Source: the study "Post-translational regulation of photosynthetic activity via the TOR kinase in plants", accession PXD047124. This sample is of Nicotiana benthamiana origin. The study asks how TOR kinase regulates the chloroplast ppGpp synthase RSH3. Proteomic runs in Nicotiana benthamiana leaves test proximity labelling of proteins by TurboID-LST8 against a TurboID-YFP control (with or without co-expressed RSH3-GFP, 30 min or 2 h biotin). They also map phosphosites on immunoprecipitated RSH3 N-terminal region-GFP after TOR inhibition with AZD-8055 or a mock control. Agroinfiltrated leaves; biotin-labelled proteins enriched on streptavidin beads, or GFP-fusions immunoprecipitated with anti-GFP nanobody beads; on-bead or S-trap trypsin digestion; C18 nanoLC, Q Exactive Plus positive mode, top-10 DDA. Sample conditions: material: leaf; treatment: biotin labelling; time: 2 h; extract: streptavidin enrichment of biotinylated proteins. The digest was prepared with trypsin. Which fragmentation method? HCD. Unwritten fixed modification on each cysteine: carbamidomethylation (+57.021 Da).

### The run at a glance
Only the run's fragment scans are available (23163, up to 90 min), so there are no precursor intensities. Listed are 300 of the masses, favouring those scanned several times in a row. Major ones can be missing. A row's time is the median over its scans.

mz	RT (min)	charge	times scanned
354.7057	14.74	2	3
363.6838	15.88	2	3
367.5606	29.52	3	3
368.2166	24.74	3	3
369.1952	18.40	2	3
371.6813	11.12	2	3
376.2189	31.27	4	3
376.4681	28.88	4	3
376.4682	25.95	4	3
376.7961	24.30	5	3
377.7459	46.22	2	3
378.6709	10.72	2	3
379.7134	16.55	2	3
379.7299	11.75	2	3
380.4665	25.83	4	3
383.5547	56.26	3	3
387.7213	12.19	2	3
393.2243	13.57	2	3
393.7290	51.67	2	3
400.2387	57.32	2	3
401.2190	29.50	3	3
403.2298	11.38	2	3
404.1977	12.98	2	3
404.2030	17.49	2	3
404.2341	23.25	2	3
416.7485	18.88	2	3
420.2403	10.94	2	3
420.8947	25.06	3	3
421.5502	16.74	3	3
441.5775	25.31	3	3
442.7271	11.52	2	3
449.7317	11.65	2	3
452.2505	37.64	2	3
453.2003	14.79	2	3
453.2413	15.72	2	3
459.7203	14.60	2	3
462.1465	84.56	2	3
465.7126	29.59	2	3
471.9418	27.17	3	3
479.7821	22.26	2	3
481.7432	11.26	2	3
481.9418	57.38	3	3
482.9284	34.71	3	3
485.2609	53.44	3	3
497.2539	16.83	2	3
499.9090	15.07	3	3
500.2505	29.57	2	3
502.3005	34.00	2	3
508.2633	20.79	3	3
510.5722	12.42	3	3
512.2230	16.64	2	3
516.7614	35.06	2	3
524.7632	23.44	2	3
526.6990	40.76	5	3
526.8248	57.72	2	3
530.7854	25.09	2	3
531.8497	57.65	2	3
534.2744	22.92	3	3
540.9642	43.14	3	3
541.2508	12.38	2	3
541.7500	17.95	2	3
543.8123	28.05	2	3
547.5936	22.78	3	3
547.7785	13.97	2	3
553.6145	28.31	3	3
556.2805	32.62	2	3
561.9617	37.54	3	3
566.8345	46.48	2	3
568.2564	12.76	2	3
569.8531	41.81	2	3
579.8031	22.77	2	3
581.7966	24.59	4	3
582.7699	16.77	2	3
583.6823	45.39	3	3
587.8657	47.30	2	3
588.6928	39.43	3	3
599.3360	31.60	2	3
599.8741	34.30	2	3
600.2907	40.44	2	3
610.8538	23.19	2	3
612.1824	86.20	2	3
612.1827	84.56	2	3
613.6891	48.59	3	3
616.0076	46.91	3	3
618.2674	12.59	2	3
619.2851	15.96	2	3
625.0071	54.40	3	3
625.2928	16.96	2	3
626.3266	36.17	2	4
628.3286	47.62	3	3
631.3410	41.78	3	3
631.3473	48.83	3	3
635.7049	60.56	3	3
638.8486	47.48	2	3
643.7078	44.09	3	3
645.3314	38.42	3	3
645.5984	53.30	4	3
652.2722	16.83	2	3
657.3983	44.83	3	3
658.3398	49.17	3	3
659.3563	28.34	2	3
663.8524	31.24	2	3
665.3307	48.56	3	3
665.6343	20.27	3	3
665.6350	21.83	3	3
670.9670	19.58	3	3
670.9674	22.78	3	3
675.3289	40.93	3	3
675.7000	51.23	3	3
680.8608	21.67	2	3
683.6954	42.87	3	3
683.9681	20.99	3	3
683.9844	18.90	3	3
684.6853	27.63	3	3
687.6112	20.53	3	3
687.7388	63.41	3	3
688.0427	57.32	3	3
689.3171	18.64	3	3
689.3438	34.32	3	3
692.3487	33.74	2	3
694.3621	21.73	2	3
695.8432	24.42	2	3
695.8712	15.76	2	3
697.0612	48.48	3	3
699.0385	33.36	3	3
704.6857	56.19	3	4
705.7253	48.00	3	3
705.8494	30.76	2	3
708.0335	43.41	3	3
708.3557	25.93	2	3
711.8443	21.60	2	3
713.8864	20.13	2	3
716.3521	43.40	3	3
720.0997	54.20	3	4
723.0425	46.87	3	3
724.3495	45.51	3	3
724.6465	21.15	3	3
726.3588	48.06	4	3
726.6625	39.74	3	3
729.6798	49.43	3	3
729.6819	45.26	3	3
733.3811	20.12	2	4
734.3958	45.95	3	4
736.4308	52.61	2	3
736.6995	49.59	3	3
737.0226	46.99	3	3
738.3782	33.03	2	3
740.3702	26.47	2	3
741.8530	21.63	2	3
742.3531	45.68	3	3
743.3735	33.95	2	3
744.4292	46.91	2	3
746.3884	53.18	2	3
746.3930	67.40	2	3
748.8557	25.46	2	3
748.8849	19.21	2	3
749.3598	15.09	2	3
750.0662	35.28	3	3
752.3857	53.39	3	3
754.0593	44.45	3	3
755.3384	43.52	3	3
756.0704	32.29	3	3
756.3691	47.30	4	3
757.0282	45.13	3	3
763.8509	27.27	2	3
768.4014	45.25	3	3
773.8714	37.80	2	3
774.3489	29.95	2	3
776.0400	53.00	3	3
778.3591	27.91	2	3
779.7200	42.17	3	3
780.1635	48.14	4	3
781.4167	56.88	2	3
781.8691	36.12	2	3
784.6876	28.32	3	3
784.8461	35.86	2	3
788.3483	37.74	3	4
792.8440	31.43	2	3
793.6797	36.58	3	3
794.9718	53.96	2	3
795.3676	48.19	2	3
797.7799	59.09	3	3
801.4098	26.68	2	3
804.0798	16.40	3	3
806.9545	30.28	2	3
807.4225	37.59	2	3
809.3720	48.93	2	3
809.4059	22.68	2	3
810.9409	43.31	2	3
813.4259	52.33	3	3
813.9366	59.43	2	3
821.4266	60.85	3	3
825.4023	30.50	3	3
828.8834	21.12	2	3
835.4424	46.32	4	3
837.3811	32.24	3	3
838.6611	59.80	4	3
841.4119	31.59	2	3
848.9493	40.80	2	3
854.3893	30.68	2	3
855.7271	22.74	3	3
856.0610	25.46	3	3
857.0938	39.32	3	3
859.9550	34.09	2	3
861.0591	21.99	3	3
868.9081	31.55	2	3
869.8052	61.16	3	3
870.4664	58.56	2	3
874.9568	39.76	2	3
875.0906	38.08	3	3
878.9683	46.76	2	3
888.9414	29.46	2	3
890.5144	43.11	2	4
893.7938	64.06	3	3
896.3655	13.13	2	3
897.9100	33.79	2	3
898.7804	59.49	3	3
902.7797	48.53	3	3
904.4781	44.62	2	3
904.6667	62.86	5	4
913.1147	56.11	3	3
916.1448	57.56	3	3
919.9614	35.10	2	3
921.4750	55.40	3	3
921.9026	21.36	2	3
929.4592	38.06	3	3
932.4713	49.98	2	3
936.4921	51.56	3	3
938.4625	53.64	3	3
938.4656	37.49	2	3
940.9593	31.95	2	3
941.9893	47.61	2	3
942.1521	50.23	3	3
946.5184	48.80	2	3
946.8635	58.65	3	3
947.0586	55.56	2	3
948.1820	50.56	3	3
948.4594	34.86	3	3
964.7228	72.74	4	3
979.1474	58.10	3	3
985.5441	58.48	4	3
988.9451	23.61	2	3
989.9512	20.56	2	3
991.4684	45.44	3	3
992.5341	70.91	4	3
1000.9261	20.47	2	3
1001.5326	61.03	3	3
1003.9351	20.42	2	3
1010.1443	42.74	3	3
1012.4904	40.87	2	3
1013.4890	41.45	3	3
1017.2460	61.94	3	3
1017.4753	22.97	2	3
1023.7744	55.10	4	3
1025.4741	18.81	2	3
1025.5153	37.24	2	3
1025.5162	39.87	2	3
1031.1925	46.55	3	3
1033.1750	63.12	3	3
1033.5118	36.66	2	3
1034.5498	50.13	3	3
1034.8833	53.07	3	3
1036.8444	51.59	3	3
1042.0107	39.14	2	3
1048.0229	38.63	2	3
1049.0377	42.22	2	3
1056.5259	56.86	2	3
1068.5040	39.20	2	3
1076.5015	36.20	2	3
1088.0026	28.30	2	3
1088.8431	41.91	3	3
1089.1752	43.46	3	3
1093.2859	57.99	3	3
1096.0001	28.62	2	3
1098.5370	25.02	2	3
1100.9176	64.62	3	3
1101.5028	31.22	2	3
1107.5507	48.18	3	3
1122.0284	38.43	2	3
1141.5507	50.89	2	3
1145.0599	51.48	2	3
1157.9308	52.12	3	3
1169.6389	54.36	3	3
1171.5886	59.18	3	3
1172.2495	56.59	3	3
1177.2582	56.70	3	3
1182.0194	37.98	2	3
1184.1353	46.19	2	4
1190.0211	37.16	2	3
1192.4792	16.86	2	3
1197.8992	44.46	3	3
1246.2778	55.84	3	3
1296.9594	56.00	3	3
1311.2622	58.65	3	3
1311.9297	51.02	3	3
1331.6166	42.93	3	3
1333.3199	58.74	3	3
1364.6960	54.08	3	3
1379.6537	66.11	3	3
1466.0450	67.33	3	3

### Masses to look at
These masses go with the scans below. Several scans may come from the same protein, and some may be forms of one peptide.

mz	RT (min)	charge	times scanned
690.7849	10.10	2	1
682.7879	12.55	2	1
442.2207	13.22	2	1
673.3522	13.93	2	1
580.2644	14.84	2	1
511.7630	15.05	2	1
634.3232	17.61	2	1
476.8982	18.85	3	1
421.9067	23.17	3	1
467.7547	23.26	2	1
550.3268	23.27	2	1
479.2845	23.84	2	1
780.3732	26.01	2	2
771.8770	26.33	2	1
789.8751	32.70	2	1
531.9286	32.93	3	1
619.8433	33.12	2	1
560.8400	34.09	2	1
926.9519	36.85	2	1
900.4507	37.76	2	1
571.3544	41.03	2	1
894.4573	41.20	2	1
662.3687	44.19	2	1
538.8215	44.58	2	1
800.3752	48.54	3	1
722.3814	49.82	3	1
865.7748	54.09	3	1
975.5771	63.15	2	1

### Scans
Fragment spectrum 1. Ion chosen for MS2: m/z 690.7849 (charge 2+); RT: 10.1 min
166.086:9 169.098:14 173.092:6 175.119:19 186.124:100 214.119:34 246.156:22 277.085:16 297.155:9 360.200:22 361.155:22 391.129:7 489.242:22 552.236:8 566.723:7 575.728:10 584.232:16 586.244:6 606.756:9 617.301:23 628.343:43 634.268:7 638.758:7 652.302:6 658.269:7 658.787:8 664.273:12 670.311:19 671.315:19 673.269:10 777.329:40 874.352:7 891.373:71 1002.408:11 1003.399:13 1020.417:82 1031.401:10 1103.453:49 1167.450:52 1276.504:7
Peptide candidates:
  NVM(+15.99)ENCQENAR | very high, 99%
Peak identities:
- y_1, 175.119
- y_2, 246.156
- y_3, 360.200
- y_4, 489.242
- y_5, 617.301
- y_6, 777.329
- y_7, 891.373
- y_8, 1020.417
- y_9, 1167.450
- y_9 2+, 584.232
- b_2, 214.119
- b_3, 361.155
- y_7-NH3, 874.352
- y_8-H2O, 1002.408
- y_8-NH3, 1003.399
- y_9-CH4SO, 1103.453
- b_3-CH4SO, 297.155
- a_2, 186.124
- precursor-CH4SO 2+, 658.787
- internal M(+15.99)E, 277.085
- internal M(+15.99)EN, 391.129

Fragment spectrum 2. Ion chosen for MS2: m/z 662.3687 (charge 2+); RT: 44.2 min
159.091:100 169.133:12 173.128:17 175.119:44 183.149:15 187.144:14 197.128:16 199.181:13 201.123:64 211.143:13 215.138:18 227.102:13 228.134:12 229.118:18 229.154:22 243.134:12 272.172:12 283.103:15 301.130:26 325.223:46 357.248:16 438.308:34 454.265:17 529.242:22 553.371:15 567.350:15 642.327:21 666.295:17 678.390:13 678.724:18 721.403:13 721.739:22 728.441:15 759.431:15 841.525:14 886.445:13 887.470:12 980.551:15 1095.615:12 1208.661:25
Peptide candidates:
  DIWNIEPVKLP | very high, 99%
Peak identities:
- y_2, 229.154
- y_3, 357.248
- y_5, 553.371
- y_9, 1095.615
- b_2, 229.118
- b_4, 529.242
- b_5, 642.327
- b_10, 1208.661
- y_2-H2O, 211.143
- y_4-H2O, 438.308
- a_2, 201.123
- internal PVK, 325.223
- internal EPVK, 454.265
- imm. W, 159.091

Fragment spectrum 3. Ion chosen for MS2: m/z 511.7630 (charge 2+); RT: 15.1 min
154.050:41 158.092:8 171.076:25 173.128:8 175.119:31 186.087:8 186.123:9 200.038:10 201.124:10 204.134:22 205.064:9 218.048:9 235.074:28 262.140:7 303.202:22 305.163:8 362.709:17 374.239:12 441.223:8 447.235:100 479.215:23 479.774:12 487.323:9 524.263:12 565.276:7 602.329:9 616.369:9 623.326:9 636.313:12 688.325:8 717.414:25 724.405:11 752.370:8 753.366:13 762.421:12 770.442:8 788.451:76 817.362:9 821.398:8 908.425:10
Peptide candidates:
  SM(+15.99)ATEIAGVK | very high, 98%
Peak identities:
- y_3, 303.202
- y_4, 374.239
- y_5, 487.323
- y_6, 616.369
- y_7, 717.414
- y_8, 788.451
- b_2, 235.074
- y_8-H2O, 770.442
- b_2-CH4SO, 171.076

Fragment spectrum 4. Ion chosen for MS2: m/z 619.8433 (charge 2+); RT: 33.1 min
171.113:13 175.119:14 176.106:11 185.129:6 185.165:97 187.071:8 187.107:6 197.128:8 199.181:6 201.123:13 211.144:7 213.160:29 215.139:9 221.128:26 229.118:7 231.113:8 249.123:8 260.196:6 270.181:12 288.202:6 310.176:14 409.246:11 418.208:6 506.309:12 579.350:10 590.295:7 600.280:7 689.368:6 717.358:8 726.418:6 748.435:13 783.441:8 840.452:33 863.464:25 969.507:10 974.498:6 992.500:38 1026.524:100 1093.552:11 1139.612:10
Peptide candidates:
  VLGEGGFGIVYK | very high, 99%
Peak identities:
- y_2, 310.176
- y_3, 409.246
- y_5, 579.350
- y_6, 726.418
- y_7, 783.441
- y_8, 840.452
- y_9, 969.507
- y_10, 1026.524
- y_11, 1139.612
- b_2, 213.160
- b_3, 270.181
- b_8, 717.358
- a_2, 185.165
- internal LG, 171.113
- internal GE, 187.071

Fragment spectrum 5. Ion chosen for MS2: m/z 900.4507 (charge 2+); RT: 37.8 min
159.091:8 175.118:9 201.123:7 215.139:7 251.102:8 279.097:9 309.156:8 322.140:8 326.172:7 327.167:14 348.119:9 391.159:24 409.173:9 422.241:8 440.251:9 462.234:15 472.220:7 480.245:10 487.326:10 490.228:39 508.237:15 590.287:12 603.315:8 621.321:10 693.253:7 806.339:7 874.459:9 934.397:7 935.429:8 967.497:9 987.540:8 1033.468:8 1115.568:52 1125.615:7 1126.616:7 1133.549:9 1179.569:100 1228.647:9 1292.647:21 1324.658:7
Peptide candidates:
  TGYSVIPDAM(+15.99)FDIQVK | high, 90%
Peak identities:
- y_4, 487.326
- y_8, 967.497
- y_10, 1179.569
- y_10 2+, 590.287
- y_11, 1292.647
- b_3, 322.140
- b_4, 409.173
- b_5, 508.237
- b_6, 621.321
- y_10-CH4SO, 1115.568
- y_11-CH4SO, 1228.647
- b_4-H2O, 391.159
- b_5-H2O, 490.228
- b_6-H2O, 603.315
- b_10-H2O, 1033.468
- a_5, 480.245
- internal YS, 251.102
- internal IPD, 326.172
- internal PDAM(+15.99)FD, 693.253

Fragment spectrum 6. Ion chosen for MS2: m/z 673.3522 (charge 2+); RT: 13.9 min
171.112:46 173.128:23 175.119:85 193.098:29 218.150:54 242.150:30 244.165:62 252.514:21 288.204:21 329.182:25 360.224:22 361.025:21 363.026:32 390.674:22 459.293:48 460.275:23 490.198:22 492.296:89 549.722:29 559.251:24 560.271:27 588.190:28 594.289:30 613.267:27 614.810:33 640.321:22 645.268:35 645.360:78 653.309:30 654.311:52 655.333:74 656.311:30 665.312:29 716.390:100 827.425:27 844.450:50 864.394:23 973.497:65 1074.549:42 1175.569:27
Peptide candidates:
  VATTEQAGVEAAAK | very high, 99%
Peak identities:
- y_2, 218.150
- y_4, 360.224
- y_7, 645.360
- y_8, 716.390
- y_9, 844.450
- y_10, 973.497
- y_11, 1074.549
- y_12, 1175.569
- b_2, 171.112
- y_9-NH3, 827.425
- y_13-H2O 2+, 614.810
- a_3, 244.165

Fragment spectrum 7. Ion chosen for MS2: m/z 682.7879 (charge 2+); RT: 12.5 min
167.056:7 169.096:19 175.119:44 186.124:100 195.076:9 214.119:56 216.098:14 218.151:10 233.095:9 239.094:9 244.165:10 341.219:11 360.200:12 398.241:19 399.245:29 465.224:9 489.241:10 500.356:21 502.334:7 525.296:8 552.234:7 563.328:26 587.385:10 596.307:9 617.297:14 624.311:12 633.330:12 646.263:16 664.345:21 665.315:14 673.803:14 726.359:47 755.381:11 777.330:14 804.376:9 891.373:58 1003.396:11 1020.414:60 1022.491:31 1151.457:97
Against scan 1, the neutral mass is about 15.99 Da lighter. Recurring here: scan 1's b_2, y_1, y_3, y_4, y_5, y_6, y_7 and y_8. Moved by the same mass: that scan's y_9 to 1151.457.
Peptide candidates:
  NVMENCQENAR | very high, 99%
Peak identities:
- y_1, 175.119
- y_3, 360.200
- y_4, 489.241
- y_5, 617.297
- y_6, 777.330
- y_7, 891.373
- y_8, 1020.414
- y_9, 1151.457
- b_2, 214.119
- y_8-NH3, 1003.396
- a_2, 186.124

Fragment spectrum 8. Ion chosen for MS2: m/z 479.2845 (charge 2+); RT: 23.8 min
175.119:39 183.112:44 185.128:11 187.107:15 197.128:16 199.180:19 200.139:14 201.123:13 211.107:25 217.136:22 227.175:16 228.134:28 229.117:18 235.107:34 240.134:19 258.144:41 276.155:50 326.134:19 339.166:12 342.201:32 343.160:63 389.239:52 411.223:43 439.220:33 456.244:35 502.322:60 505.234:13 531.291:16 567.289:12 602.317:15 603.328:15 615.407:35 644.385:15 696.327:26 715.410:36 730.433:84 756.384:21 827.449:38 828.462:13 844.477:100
Peptide candidates:
  LNDLLIEK | very high, 99%
Peak identities:
- y_2, 276.155
- y_3, 389.239
- y_4, 502.322
- y_5, 615.407
- y_6, 730.433
- y_7, 844.477
- b_2, 228.134
- b_3, 343.160
- b_4, 456.244
- y_2-H2O, 258.144
- y_7-NH3, 827.449
- b_2-NH3, 211.107
- b_3-NH3, 326.134
- b_4-NH3, 439.220
- a_2, 200.139
- internal LL-CO, 199.180
- internal DL-CO, 201.123
- internal LL, 227.175
- internal DL, 229.117
- internal DLL, 342.201

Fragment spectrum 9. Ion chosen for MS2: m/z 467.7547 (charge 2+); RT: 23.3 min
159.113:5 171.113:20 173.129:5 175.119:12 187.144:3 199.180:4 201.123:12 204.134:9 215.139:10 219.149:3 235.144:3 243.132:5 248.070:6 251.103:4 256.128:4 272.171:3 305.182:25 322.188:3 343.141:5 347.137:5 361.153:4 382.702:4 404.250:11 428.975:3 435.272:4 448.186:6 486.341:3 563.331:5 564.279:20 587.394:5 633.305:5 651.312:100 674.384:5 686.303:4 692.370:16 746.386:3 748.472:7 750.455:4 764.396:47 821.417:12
Peptide candidates:
  GLISCVTGK | very high, 99%
Peak identities:
- y_2, 204.134
- y_3, 305.182
- y_4, 404.250
- y_5, 564.279
- y_6, 651.312
- y_7, 764.396
- y_7 2+, 382.702
- b_2, 171.113
- y_6-H2O, 633.305
- y_7-H2O, 746.386
- internal IS-CO, 173.129
- internal IS, 201.123
- internal SC, 248.070
- internal ISC-H2O, 343.141
- internal SCV, 347.137
- internal ISC, 361.153
- internal SCVT, 448.186

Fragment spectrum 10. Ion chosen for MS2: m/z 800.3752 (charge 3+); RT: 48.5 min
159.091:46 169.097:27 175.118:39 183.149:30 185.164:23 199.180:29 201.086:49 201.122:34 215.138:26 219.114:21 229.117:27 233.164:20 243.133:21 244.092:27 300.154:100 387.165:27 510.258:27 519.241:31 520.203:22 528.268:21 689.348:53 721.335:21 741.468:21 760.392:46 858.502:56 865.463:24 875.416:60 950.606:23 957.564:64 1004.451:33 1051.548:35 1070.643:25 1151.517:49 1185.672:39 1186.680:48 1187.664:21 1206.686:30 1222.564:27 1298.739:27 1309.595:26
Peptide candidates:
  WAEVLSADAFSAFEDAGLENEK | high, 90%
Peak identities:
- y_4, 519.241
- y_6, 689.348
- y_7, 760.392
- y_8, 875.416
- y_9, 1004.451
- y_10, 1151.517
- y_11, 1222.564
- y_12, 1309.595
- b_3, 387.165
- internal DAG, 244.092
- internal AEV, 300.154
- imm. W, 159.091

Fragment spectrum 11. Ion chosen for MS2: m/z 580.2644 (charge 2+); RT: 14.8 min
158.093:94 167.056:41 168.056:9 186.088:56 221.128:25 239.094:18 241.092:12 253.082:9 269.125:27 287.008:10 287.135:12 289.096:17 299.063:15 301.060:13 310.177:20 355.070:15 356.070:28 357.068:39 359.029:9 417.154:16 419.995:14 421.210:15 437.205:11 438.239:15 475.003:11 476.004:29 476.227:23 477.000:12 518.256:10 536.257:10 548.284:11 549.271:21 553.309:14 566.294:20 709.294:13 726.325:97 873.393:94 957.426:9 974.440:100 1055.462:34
Peptide candidates:
  NATFCQQYK | very high, 99%
Peak identities:
- y_2, 310.177
- y_3, 438.239
- y_4, 566.294
- y_5, 726.325
- y_6, 873.393
- y_6 2+, 437.205
- y_7, 974.440
- b_2, 186.088
- b_3, 287.135
- y_3-NH3, 421.210
- y_4-H2O, 548.284
- y_4-NH3, 549.271
- y_5-NH3, 709.294
- b_3-H2O, 269.125
- a_2, 158.093
- internal CQ, 289.096
- internal CQQ, 417.154

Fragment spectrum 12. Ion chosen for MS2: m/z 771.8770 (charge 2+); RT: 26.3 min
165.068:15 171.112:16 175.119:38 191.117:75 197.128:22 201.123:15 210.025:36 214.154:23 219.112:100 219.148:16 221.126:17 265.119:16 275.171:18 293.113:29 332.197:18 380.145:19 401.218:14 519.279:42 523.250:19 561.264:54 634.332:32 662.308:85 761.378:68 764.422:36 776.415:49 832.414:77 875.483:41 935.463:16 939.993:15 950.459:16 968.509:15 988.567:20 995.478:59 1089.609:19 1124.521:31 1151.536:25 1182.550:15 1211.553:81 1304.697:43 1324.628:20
Peptide candidates:
  AFISEYAVTGNDAGK | very high, 99%
Peak identities:
- y_3, 275.171
- y_6, 561.264
- y_7, 662.308
- y_8, 761.378
- y_9, 832.414
- y_10, 995.478
- y_11, 1124.521
- y_12, 1211.553
- y_13, 1324.628
- b_2, 219.112
- b_3, 332.197
- b_4-H2O, 401.218
- a_2, 191.117
- internal AV, 171.112
- internal IS, 201.123
- internal EY-CO, 265.119
- internal EY, 293.113
- internal SEY, 380.145

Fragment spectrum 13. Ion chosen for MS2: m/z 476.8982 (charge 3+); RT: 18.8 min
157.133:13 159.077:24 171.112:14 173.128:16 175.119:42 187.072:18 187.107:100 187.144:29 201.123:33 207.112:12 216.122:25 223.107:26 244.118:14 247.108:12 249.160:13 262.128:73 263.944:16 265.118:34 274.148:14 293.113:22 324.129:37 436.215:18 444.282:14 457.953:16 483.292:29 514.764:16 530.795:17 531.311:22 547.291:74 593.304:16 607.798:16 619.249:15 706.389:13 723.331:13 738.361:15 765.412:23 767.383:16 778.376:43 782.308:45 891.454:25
Peptide candidates:
  DVDAHIAEVCTAK | high, 90%
Peak identities:
- y_7, 778.376
- y_8, 891.454
- y_9 2+, 514.764
- y_11 2+, 607.798
- y_2-NH3, 201.123
- a_2, 187.107
- internal DAH, 324.129

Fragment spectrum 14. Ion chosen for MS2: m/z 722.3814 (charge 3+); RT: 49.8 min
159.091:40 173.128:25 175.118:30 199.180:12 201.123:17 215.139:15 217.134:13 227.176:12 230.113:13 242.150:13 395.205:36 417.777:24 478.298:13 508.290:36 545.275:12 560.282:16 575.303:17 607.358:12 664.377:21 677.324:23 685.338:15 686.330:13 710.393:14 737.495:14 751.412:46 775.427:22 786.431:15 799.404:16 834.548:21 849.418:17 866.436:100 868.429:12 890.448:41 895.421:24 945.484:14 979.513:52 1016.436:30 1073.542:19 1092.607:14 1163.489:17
Peptide candidates: unknown

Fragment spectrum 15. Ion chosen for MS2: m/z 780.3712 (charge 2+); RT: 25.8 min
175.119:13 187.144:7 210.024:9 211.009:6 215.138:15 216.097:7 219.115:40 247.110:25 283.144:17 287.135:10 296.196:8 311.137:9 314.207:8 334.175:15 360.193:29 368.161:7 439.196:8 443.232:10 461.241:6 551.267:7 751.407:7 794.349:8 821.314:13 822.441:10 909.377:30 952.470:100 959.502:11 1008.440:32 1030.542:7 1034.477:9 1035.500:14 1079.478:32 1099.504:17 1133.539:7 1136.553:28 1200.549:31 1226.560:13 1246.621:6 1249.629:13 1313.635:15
Peptide candidates:
  M(+15.99)VLTM(+15.99)PSYTSLER | low, 40%
  none of these | low, 60%
Peak identities:
- y_1, 175.119
- y_8, 952.470
- y_9, 1099.504
- y_10, 1200.549
- y_11, 1313.635
- b_2, 247.110
- b_3, 360.193
- b_4, 461.241
- y_2-NH3, 287.135
- y_9-CH4SO, 1035.500
- y_10-CH4SO, 1136.553
- y_11-CH4SO, 1249.629
- b_3-CH4SO, 296.196
- b_4-H2O, 443.232
- a_2, 219.115
- internal LT-CO, 187.144
- internal LT, 215.138
- internal VLT, 314.207

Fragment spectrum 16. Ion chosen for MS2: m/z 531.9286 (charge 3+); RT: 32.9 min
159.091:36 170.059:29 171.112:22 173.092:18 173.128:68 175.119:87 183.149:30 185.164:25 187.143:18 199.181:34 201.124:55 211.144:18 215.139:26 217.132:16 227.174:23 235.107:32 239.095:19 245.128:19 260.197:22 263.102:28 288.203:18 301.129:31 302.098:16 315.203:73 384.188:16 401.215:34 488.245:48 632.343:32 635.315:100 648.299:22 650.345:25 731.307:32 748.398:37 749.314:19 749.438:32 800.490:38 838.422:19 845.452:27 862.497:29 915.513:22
Peptide candidates:
  YHAEFTPLFSPER | very high, 99%
Peak identities:
- y_1, 175.119
- y_3, 401.215
- y_4, 488.245
- y_5, 635.315
- y_6, 748.398
- y_7, 845.452
- b_2, 301.129
- y_3-NH3, 384.188
- b_6-H2O, 731.307

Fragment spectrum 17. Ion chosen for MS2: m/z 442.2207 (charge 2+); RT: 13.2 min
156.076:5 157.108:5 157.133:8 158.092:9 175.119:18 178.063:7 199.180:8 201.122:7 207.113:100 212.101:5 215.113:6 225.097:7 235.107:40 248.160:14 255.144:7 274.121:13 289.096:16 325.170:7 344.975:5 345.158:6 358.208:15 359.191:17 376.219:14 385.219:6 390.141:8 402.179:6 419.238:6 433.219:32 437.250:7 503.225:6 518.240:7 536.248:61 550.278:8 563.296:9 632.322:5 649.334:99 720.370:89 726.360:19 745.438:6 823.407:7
Peptide candidates:
  YALCQTK | very high, 99%
Peak identities:
- y_2, 248.160
- y_3, 376.219
- y_4, 536.248
- y_5, 649.334
- y_5 2+, 325.170
- y_6, 720.370
- b_2, 235.107
- y_3-H2O, 358.208
- y_3-NH3, 359.191
- y_4-H2O, 518.240
- a_2, 207.113
- precursor-H2O 2+, 433.219
- internal LC, 274.121
- internal CQ, 289.096
- internal ALC, 345.158
- internal CQT, 390.141
- internal LCQ, 402.179
- internal LCQT, 503.225

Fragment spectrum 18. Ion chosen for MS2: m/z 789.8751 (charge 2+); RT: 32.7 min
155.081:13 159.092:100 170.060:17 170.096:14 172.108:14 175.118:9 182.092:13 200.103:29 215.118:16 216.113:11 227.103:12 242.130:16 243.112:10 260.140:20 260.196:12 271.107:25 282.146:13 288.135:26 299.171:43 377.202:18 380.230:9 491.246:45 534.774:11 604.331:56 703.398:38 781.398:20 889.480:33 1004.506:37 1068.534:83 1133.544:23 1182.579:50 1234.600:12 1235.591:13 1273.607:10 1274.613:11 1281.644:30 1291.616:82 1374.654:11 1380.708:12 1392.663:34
Peptide candidates:
  WTGTEDWVLNTEK | very high, 99%
Peak identities:
- y_3, 377.202
- y_4, 491.246
- y_5, 604.331
- y_6, 703.398
- y_7, 889.480
- y_8, 1004.506
- y_9, 1133.544
- y_10, 1234.600
- y_11, 1291.616
- y_12, 1392.663
- b_2, 288.135
- y_11-H2O, 1273.607
- y_12-H2O, 1374.654
- a_2, 260.140
- imm. W, 159.092
- y_11-H2O M+1, 1274.613
Probable co-eluting peptide: QAVVNPENTFFSVK, charge 2, m/z 790.41; its peaks: b_2 200.103, b_3 299.171, y_9 1068.534, y_10 1182.579, y_11 1281.644, y_12 1380.708

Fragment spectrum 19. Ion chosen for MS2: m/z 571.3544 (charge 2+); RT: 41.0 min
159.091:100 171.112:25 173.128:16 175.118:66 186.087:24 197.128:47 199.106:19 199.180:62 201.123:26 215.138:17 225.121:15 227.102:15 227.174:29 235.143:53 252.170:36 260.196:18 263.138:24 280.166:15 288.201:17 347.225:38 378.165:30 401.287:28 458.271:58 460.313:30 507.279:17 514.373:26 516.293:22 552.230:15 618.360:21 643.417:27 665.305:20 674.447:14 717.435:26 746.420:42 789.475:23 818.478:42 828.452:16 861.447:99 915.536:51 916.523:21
Peptide candidates:
  LLPTVMNLLK | very high, 99%
Peak identities:
- y_2, 260.196
- y_5, 618.360
- y_6, 717.435
- y_7, 818.478
- y_8, 915.536
- y_8 2+, 458.271
- b_2, 227.174
- a_2, 199.180

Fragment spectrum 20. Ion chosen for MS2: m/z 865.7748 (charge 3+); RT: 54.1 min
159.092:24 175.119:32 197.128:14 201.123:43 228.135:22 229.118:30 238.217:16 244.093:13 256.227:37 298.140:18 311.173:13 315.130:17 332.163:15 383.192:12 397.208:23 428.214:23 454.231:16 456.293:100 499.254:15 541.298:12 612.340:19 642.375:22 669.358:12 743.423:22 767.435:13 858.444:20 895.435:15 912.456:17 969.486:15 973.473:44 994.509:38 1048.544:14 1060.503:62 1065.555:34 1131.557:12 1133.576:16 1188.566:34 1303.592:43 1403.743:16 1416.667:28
Peptide candidates:
  LNEALAGPVEALLDGASDDTWPAIR via the M+1 peak | very high, 99%
Peak identities:
- y_1, 175.119
- y_4, 456.293
- y_5, 642.375
- y_6, 743.423
- y_7, 858.444
- y_8, 973.473
- y_9, 1060.503
- y_10, 1131.557
- y_11, 1188.566
- y_12, 1303.592
- y_13, 1416.667
- b_2, 228.135
- b_4, 428.214
- b_5, 541.298
- b_6, 612.340
- b_7, 669.358
- b_10, 994.509
- b_11, 1065.555
- b_11-NH3, 1048.544
- internal PV, 197.128
- internal VE-CO, 201.123
- internal VE, 229.118
- internal NE, 244.093
- internal NEA, 315.130
- internal GPVE, 383.192
- internal PVEA, 397.208
- imm. W, 159.092

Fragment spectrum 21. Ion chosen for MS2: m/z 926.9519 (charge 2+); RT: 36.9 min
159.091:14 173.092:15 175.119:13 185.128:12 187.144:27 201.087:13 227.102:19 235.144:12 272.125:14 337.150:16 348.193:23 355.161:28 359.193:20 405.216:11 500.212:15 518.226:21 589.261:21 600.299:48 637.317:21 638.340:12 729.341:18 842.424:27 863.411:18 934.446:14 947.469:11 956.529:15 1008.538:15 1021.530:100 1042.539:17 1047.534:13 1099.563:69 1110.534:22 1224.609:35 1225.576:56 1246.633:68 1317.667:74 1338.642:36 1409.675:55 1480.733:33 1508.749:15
Peptide candidates:
  EAATYAFGSILEGPSPDK | very high, 99%
Peak identities:
- y_3, 359.193
- y_6, 600.299
- y_7, 729.341
- y_8, 842.424
- y_10, 1042.539
- y_11, 1099.563
- y_12, 1246.633
- y_13, 1317.667
- y_14, 1480.733
- b_2, 201.087
- b_3, 272.125
- b_4-H2O, 355.161
- b_5-H2O, 518.226
- b_6-H2O, 589.261
- a_2, 173.092
- internal FGSI, 405.216

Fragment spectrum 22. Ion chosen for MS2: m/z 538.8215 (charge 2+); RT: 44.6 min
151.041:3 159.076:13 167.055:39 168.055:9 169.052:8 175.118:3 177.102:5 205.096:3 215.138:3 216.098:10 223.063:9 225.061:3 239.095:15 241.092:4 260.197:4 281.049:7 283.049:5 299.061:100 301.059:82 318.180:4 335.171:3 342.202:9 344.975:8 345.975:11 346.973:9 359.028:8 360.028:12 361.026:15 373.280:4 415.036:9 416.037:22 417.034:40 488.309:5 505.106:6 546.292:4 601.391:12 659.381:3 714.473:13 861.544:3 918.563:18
Peptide candidates:
  SAGFILDLLK | very high, 99%
Peak identities:
- y_2, 260.197
- y_3, 373.280
- y_4, 488.309
- y_5, 601.391
- y_6, 714.473
- y_7, 861.544
- y_8, 918.563
- b_2, 159.076
- b_3, 216.098

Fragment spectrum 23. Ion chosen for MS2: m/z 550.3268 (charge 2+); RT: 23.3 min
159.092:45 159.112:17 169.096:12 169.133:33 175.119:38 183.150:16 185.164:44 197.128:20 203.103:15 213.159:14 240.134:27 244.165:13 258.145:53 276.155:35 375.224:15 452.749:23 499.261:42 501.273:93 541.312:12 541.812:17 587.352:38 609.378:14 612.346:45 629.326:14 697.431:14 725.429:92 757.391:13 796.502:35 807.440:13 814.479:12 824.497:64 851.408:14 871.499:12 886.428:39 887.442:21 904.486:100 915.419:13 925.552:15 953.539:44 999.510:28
Peptide candidates:
  RLNDLLVEK | very high, 99%
Peak identities:
- y_2, 276.155
- y_3, 375.224
- b_4, 499.261
- b_5, 612.346
- b_6, 725.429
- b_7, 824.497
- b_8, 953.539
- y_2-H2O, 258.145
- a_6, 697.431
- a_7, 796.502
- precursor-NH3 2+, 541.812

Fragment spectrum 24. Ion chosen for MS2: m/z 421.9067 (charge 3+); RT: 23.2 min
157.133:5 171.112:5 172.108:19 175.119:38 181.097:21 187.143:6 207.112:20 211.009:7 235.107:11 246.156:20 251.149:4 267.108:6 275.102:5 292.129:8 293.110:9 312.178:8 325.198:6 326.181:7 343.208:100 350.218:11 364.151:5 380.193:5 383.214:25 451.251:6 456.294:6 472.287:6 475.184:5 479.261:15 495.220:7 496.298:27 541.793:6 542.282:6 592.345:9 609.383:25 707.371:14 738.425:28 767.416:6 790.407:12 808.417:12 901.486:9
Peptide candidates:
  VLHELDTLPAR | very high, 99%
Peak identities:
- y_1, 175.119
- y_2, 246.156
- y_3, 343.208
- y_3 2+, 172.108
- y_4, 456.294
- b_3, 350.218
- b_4, 479.261
- b_5, 592.345
- b_6, 707.371
- b_7, 808.417
- y_3-H2O, 325.198
- y_3-NH3, 326.181
- b_7-H2O, 790.407
- internal LH, 251.149
- internal HE, 267.108
- internal LHE, 380.193
- internal HELD, 495.220
Probable co-eluting peptide: YQAYELIHAR, charge 3, m/z 421.89; its peaks: b_2 292.129, y_3 383.214, y_4 496.298, y_5 609.383, y_6 738.425, y_7 901.486

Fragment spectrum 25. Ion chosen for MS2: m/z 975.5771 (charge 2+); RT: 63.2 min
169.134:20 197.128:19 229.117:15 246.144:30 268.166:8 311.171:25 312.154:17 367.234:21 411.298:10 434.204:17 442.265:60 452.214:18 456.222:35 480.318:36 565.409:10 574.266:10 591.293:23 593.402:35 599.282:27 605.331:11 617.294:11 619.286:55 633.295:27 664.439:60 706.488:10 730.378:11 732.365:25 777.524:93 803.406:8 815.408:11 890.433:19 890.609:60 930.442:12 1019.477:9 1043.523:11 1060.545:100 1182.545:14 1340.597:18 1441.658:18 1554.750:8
Peptide candidates:
  IPLGVILAIPPFNYPVNL | high, 90%
Peak identities:
- y_2, 246.144
- y_4, 442.265
- y_5, 605.331
- y_9, 1060.545
- b_5, 480.318
- b_6, 593.402
- b_7, 706.488
- b_8, 777.524
- b_9, 890.609
- y_2-NH3, 229.117
- y_9-NH3, 1043.523
- a_6, 565.409
- internal PV-CO, 169.134
- internal PV, 197.128
- internal PLG, 268.166
- internal PVN, 311.171
- internal PLGV, 367.234
- internal ILAI, 411.298
- internal PPFN, 456.222
- internal PPFNY, 619.286

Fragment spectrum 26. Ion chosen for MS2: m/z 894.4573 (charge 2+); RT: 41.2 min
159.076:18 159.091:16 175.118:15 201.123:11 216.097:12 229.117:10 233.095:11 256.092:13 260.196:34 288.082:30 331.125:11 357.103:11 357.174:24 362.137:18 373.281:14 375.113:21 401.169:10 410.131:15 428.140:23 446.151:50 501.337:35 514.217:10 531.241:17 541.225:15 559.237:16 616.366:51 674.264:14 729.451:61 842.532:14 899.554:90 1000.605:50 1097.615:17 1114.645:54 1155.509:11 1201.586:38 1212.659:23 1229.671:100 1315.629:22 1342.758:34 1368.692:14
Peptide candidates:
  ASDGDLDNTGIIDQILK | very high, 99%
Peak identities:
- y_2, 260.196
- y_3, 373.281
- y_4, 501.337
- y_5, 616.366
- y_6, 729.451
- y_7, 842.532
- y_8, 899.554
- y_9, 1000.605
- y_10, 1114.645
- y_11, 1229.671
- y_12, 1342.758
- b_2, 159.076
- b_4, 331.125
- b_5, 446.151
- b_6, 559.237
- b_7, 674.264
- y_10-NH3, 1097.615
- b_3-H2O, 256.092
- b_5-H2O, 428.140
- b_6-H2O, 541.225
- b_12-NH3, 1155.509
- a_6, 531.241
- internal DL-CO, 201.123
- internal NT, 216.097
- internal DL, 229.117
- internal DGD, 288.082
- internal IDQ, 357.174
- internal SDGD, 375.113
- internal DGDL, 401.169

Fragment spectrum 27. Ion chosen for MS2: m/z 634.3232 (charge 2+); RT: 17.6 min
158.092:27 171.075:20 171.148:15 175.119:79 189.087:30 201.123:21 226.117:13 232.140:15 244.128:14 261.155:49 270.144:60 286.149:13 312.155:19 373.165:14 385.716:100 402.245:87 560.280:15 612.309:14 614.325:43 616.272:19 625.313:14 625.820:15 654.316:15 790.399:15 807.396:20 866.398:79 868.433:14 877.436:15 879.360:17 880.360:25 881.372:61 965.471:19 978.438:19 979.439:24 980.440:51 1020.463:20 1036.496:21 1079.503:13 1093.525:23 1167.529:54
Peptide candidates:
  (-17.03)-QVTADRPDVAGR | very high, 99%
Peak identities:
- y_1, 175.119
- y_2, 232.140
- y_4, 402.245
- y_6, 614.325
- y_7 2+, 385.716
- b_3, 312.155
- b_6, 654.316
- b_8, 866.398
- b_9, 965.471
- b_10, 1036.496
- b_11, 1093.525
- y_1-NH3, 158.092
- y_3-NH3, 286.149
- y_8-NH3, 868.433
- precursor-H2O 2+, 625.313
- internal VT, 201.123
- precursor-H2O 2+ M+1, 625.820

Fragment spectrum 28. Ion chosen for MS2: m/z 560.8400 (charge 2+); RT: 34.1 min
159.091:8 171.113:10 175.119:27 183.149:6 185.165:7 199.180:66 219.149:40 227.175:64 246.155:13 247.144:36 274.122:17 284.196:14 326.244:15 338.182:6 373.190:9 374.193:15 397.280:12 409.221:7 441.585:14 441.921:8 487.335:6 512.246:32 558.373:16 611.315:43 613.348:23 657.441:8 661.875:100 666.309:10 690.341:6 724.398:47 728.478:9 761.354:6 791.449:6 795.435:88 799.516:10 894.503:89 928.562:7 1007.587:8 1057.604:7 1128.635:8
Peptide candidates:
  LLVALVSSYR | very high, 99%
Peak identities:
- y_1, 175.119
- y_2, 338.182
- y_4, 512.246
- y_5, 611.315
- y_6, 724.398
- y_7, 795.435
- y_8, 894.503
- y_9, 1007.587
- b_2, 227.175
- b_3, 326.244
- b_4, 397.280
- a_2, 199.180
- internal VA, 171.113
- internal LVA, 284.196
Probable co-eluting peptide: VFIPPAEEAAVAALKR, charge 3, m/z 561.33; its peaks: b_2 247.144, y_4 487.335, y_5 558.373, y_6 657.441, y_7 728.478, y_8 799.516, y_9 928.562, y_10 1057.604, y_11 1128.635

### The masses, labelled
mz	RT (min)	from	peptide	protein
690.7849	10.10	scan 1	NVM(+15.99)ENCQENAR	Glutamate decarboxylase (A0A1U7X1S0)
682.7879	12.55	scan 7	NVMENCQENAR	Glutamate decarboxylase (A0A1U7X1S0)
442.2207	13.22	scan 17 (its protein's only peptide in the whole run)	YALCQTK	Large ribosomal subunit protein bL34c (A0A1U7YDR0) (rests on one peptide)
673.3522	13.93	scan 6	VATTEQAGVEAAAK	3-oxoacyl-[acyl-carrier-protein] reductase (A0A1U7XIY3)
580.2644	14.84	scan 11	NATFCQQYK	NADP-dependent glyceraldehyde-3-phosphate dehydrogenase (A0A1U7Y831)
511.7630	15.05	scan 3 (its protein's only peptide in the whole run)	SM(+15.99)ATEIAGVK	Uncharacterized protein LOC107786283 (A0A1S3ZG17) (rests on one peptide)
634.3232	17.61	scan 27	(-17.03)-QVTADRPDVAGR	a variant or close relative of FTSH
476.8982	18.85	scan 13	DVDAHIAEVCTAK	Protein ROOT HAIR DEFECTIVE 3 homolog (A0A1U7W4M5)
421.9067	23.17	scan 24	VLHELDTLPAR	Glutamate decarboxylase (A0A1U7X1S0)
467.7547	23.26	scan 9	GLISCVTGK	NADP-dependent glyceraldehyde-3-phosphate dehydrogenase (A0A1U7Y831)
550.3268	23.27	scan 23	RLNDLLVEK	a variant or close relative of Glutamate decarboxylase (A0A1U7X1S0)
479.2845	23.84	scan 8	LNDLLIEK	Glutamate decarboxylase (A0A1U7X1S0)
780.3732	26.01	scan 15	M(+15.99)VLTM(+15.99)PSYTSLER (only a guess)	Cysteine synthase (A0A1U7YEK3), if the peptide is right
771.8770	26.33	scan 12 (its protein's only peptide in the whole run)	AFISEYAVTGNDAGK	non-reducing end alpha-L-arabinofuranosidase (A0A1U7Y4E0) (rests on one peptide)
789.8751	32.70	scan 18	WTGTEDWVLNTEK	Alpha-1,4 glucan phosphorylase (A0A1U7VPN5)
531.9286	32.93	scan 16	YHAEFTPLFSPER	Alpha-1,4 glucan phosphorylase (A0A1U7VPN5)
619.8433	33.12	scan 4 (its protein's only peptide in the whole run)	VLGEGGFGIVYK	non-specific serine/threonine protein kinase (A0A1U7X297) (rests on one peptide)
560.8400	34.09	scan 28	LLVALVSSYR	a variant or close relative of X511
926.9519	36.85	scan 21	EAATYAFGSILEGPSPDK	Importin subunit beta-1-like (A0A1U7X3B9)
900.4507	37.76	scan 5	TGYSVIPDAM(+15.99)FDIQVK	Alpha-1,4 glucan phosphorylase (A0A1U7VPN5)
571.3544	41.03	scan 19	LLPTVMNLLK	Protein ROOT HAIR DEFECTIVE 3 homolog (A0A1U7W4M5)
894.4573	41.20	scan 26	ASDGDLDNTGIIDQILK	Cytosolic oligopeptidase A (A0AC58T090)
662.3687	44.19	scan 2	DIWNIEPVKLP	Alpha-1,4 glucan phosphorylase (A0A1U7VPN5)
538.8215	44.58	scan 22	SAGFILDLLK	a variant or close relative of 60S ribosomal protein L17-1-like (A0A1U7YC21)
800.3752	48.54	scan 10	WAEVLSADAFSAFEDAGLENEK	Cytosolic oligopeptidase A (A0AC58T090)
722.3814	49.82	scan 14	not assigned	-
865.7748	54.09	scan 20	LNEALAGPVEALLDGASDDTWPAIR via the M+1 peak	Protein ROOT HAIR DEFECTIVE 3 homolog (A0A1U7W4M5)
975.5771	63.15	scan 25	IPLGVILAIPPFNYPVNL	NADP-dependent glyceraldehyde-3-phosphate dehydrogenase (A0A1U7Y831)

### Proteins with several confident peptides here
- Scans 1, 7, 8, 23 and 24: 4 peptides of Glutamate decarboxylase (LOC104229813, A0A1U7X1S0, Nicotiana sylvestris) or of its close relatives.
- Scans 2, 5, 16 and 18: 4 peptides of Alpha-1,4 glucan phosphorylase (LOC104216050, A0A1U7VPN5, Nicotiana sylvestris). These scans cover residues 94-106, 643-655, 691-706 and 966-976 of its 976 residues.
- Scans 9, 11 and 25: 3 peptides of NADP-dependent glyceraldehyde-3-phosphate dehydrogenase (LOC104246220, A0A1U7Y831, Nicotiana sylvestris). These scans cover residues 157-174, 216-224 and 359-367 of its 496 residues.
- Scans 10 and 26: 2 peptides of Cytosolic oligopeptidase A (LOC107792416, A0AC58T090, Nicotiana tabacum). These scans cover residues 391-407 and 765-786 of its 838 residues.
- Scans 13, 19 and 20: 3 peptides of Protein ROOT HAIR DEFECTIVE 3 homolog (LOC104220115, A0A1U7W4M5, Nicotiana sylvestris). These scans cover residues 442-454, 466-490 and 747-756 of its 819 residues.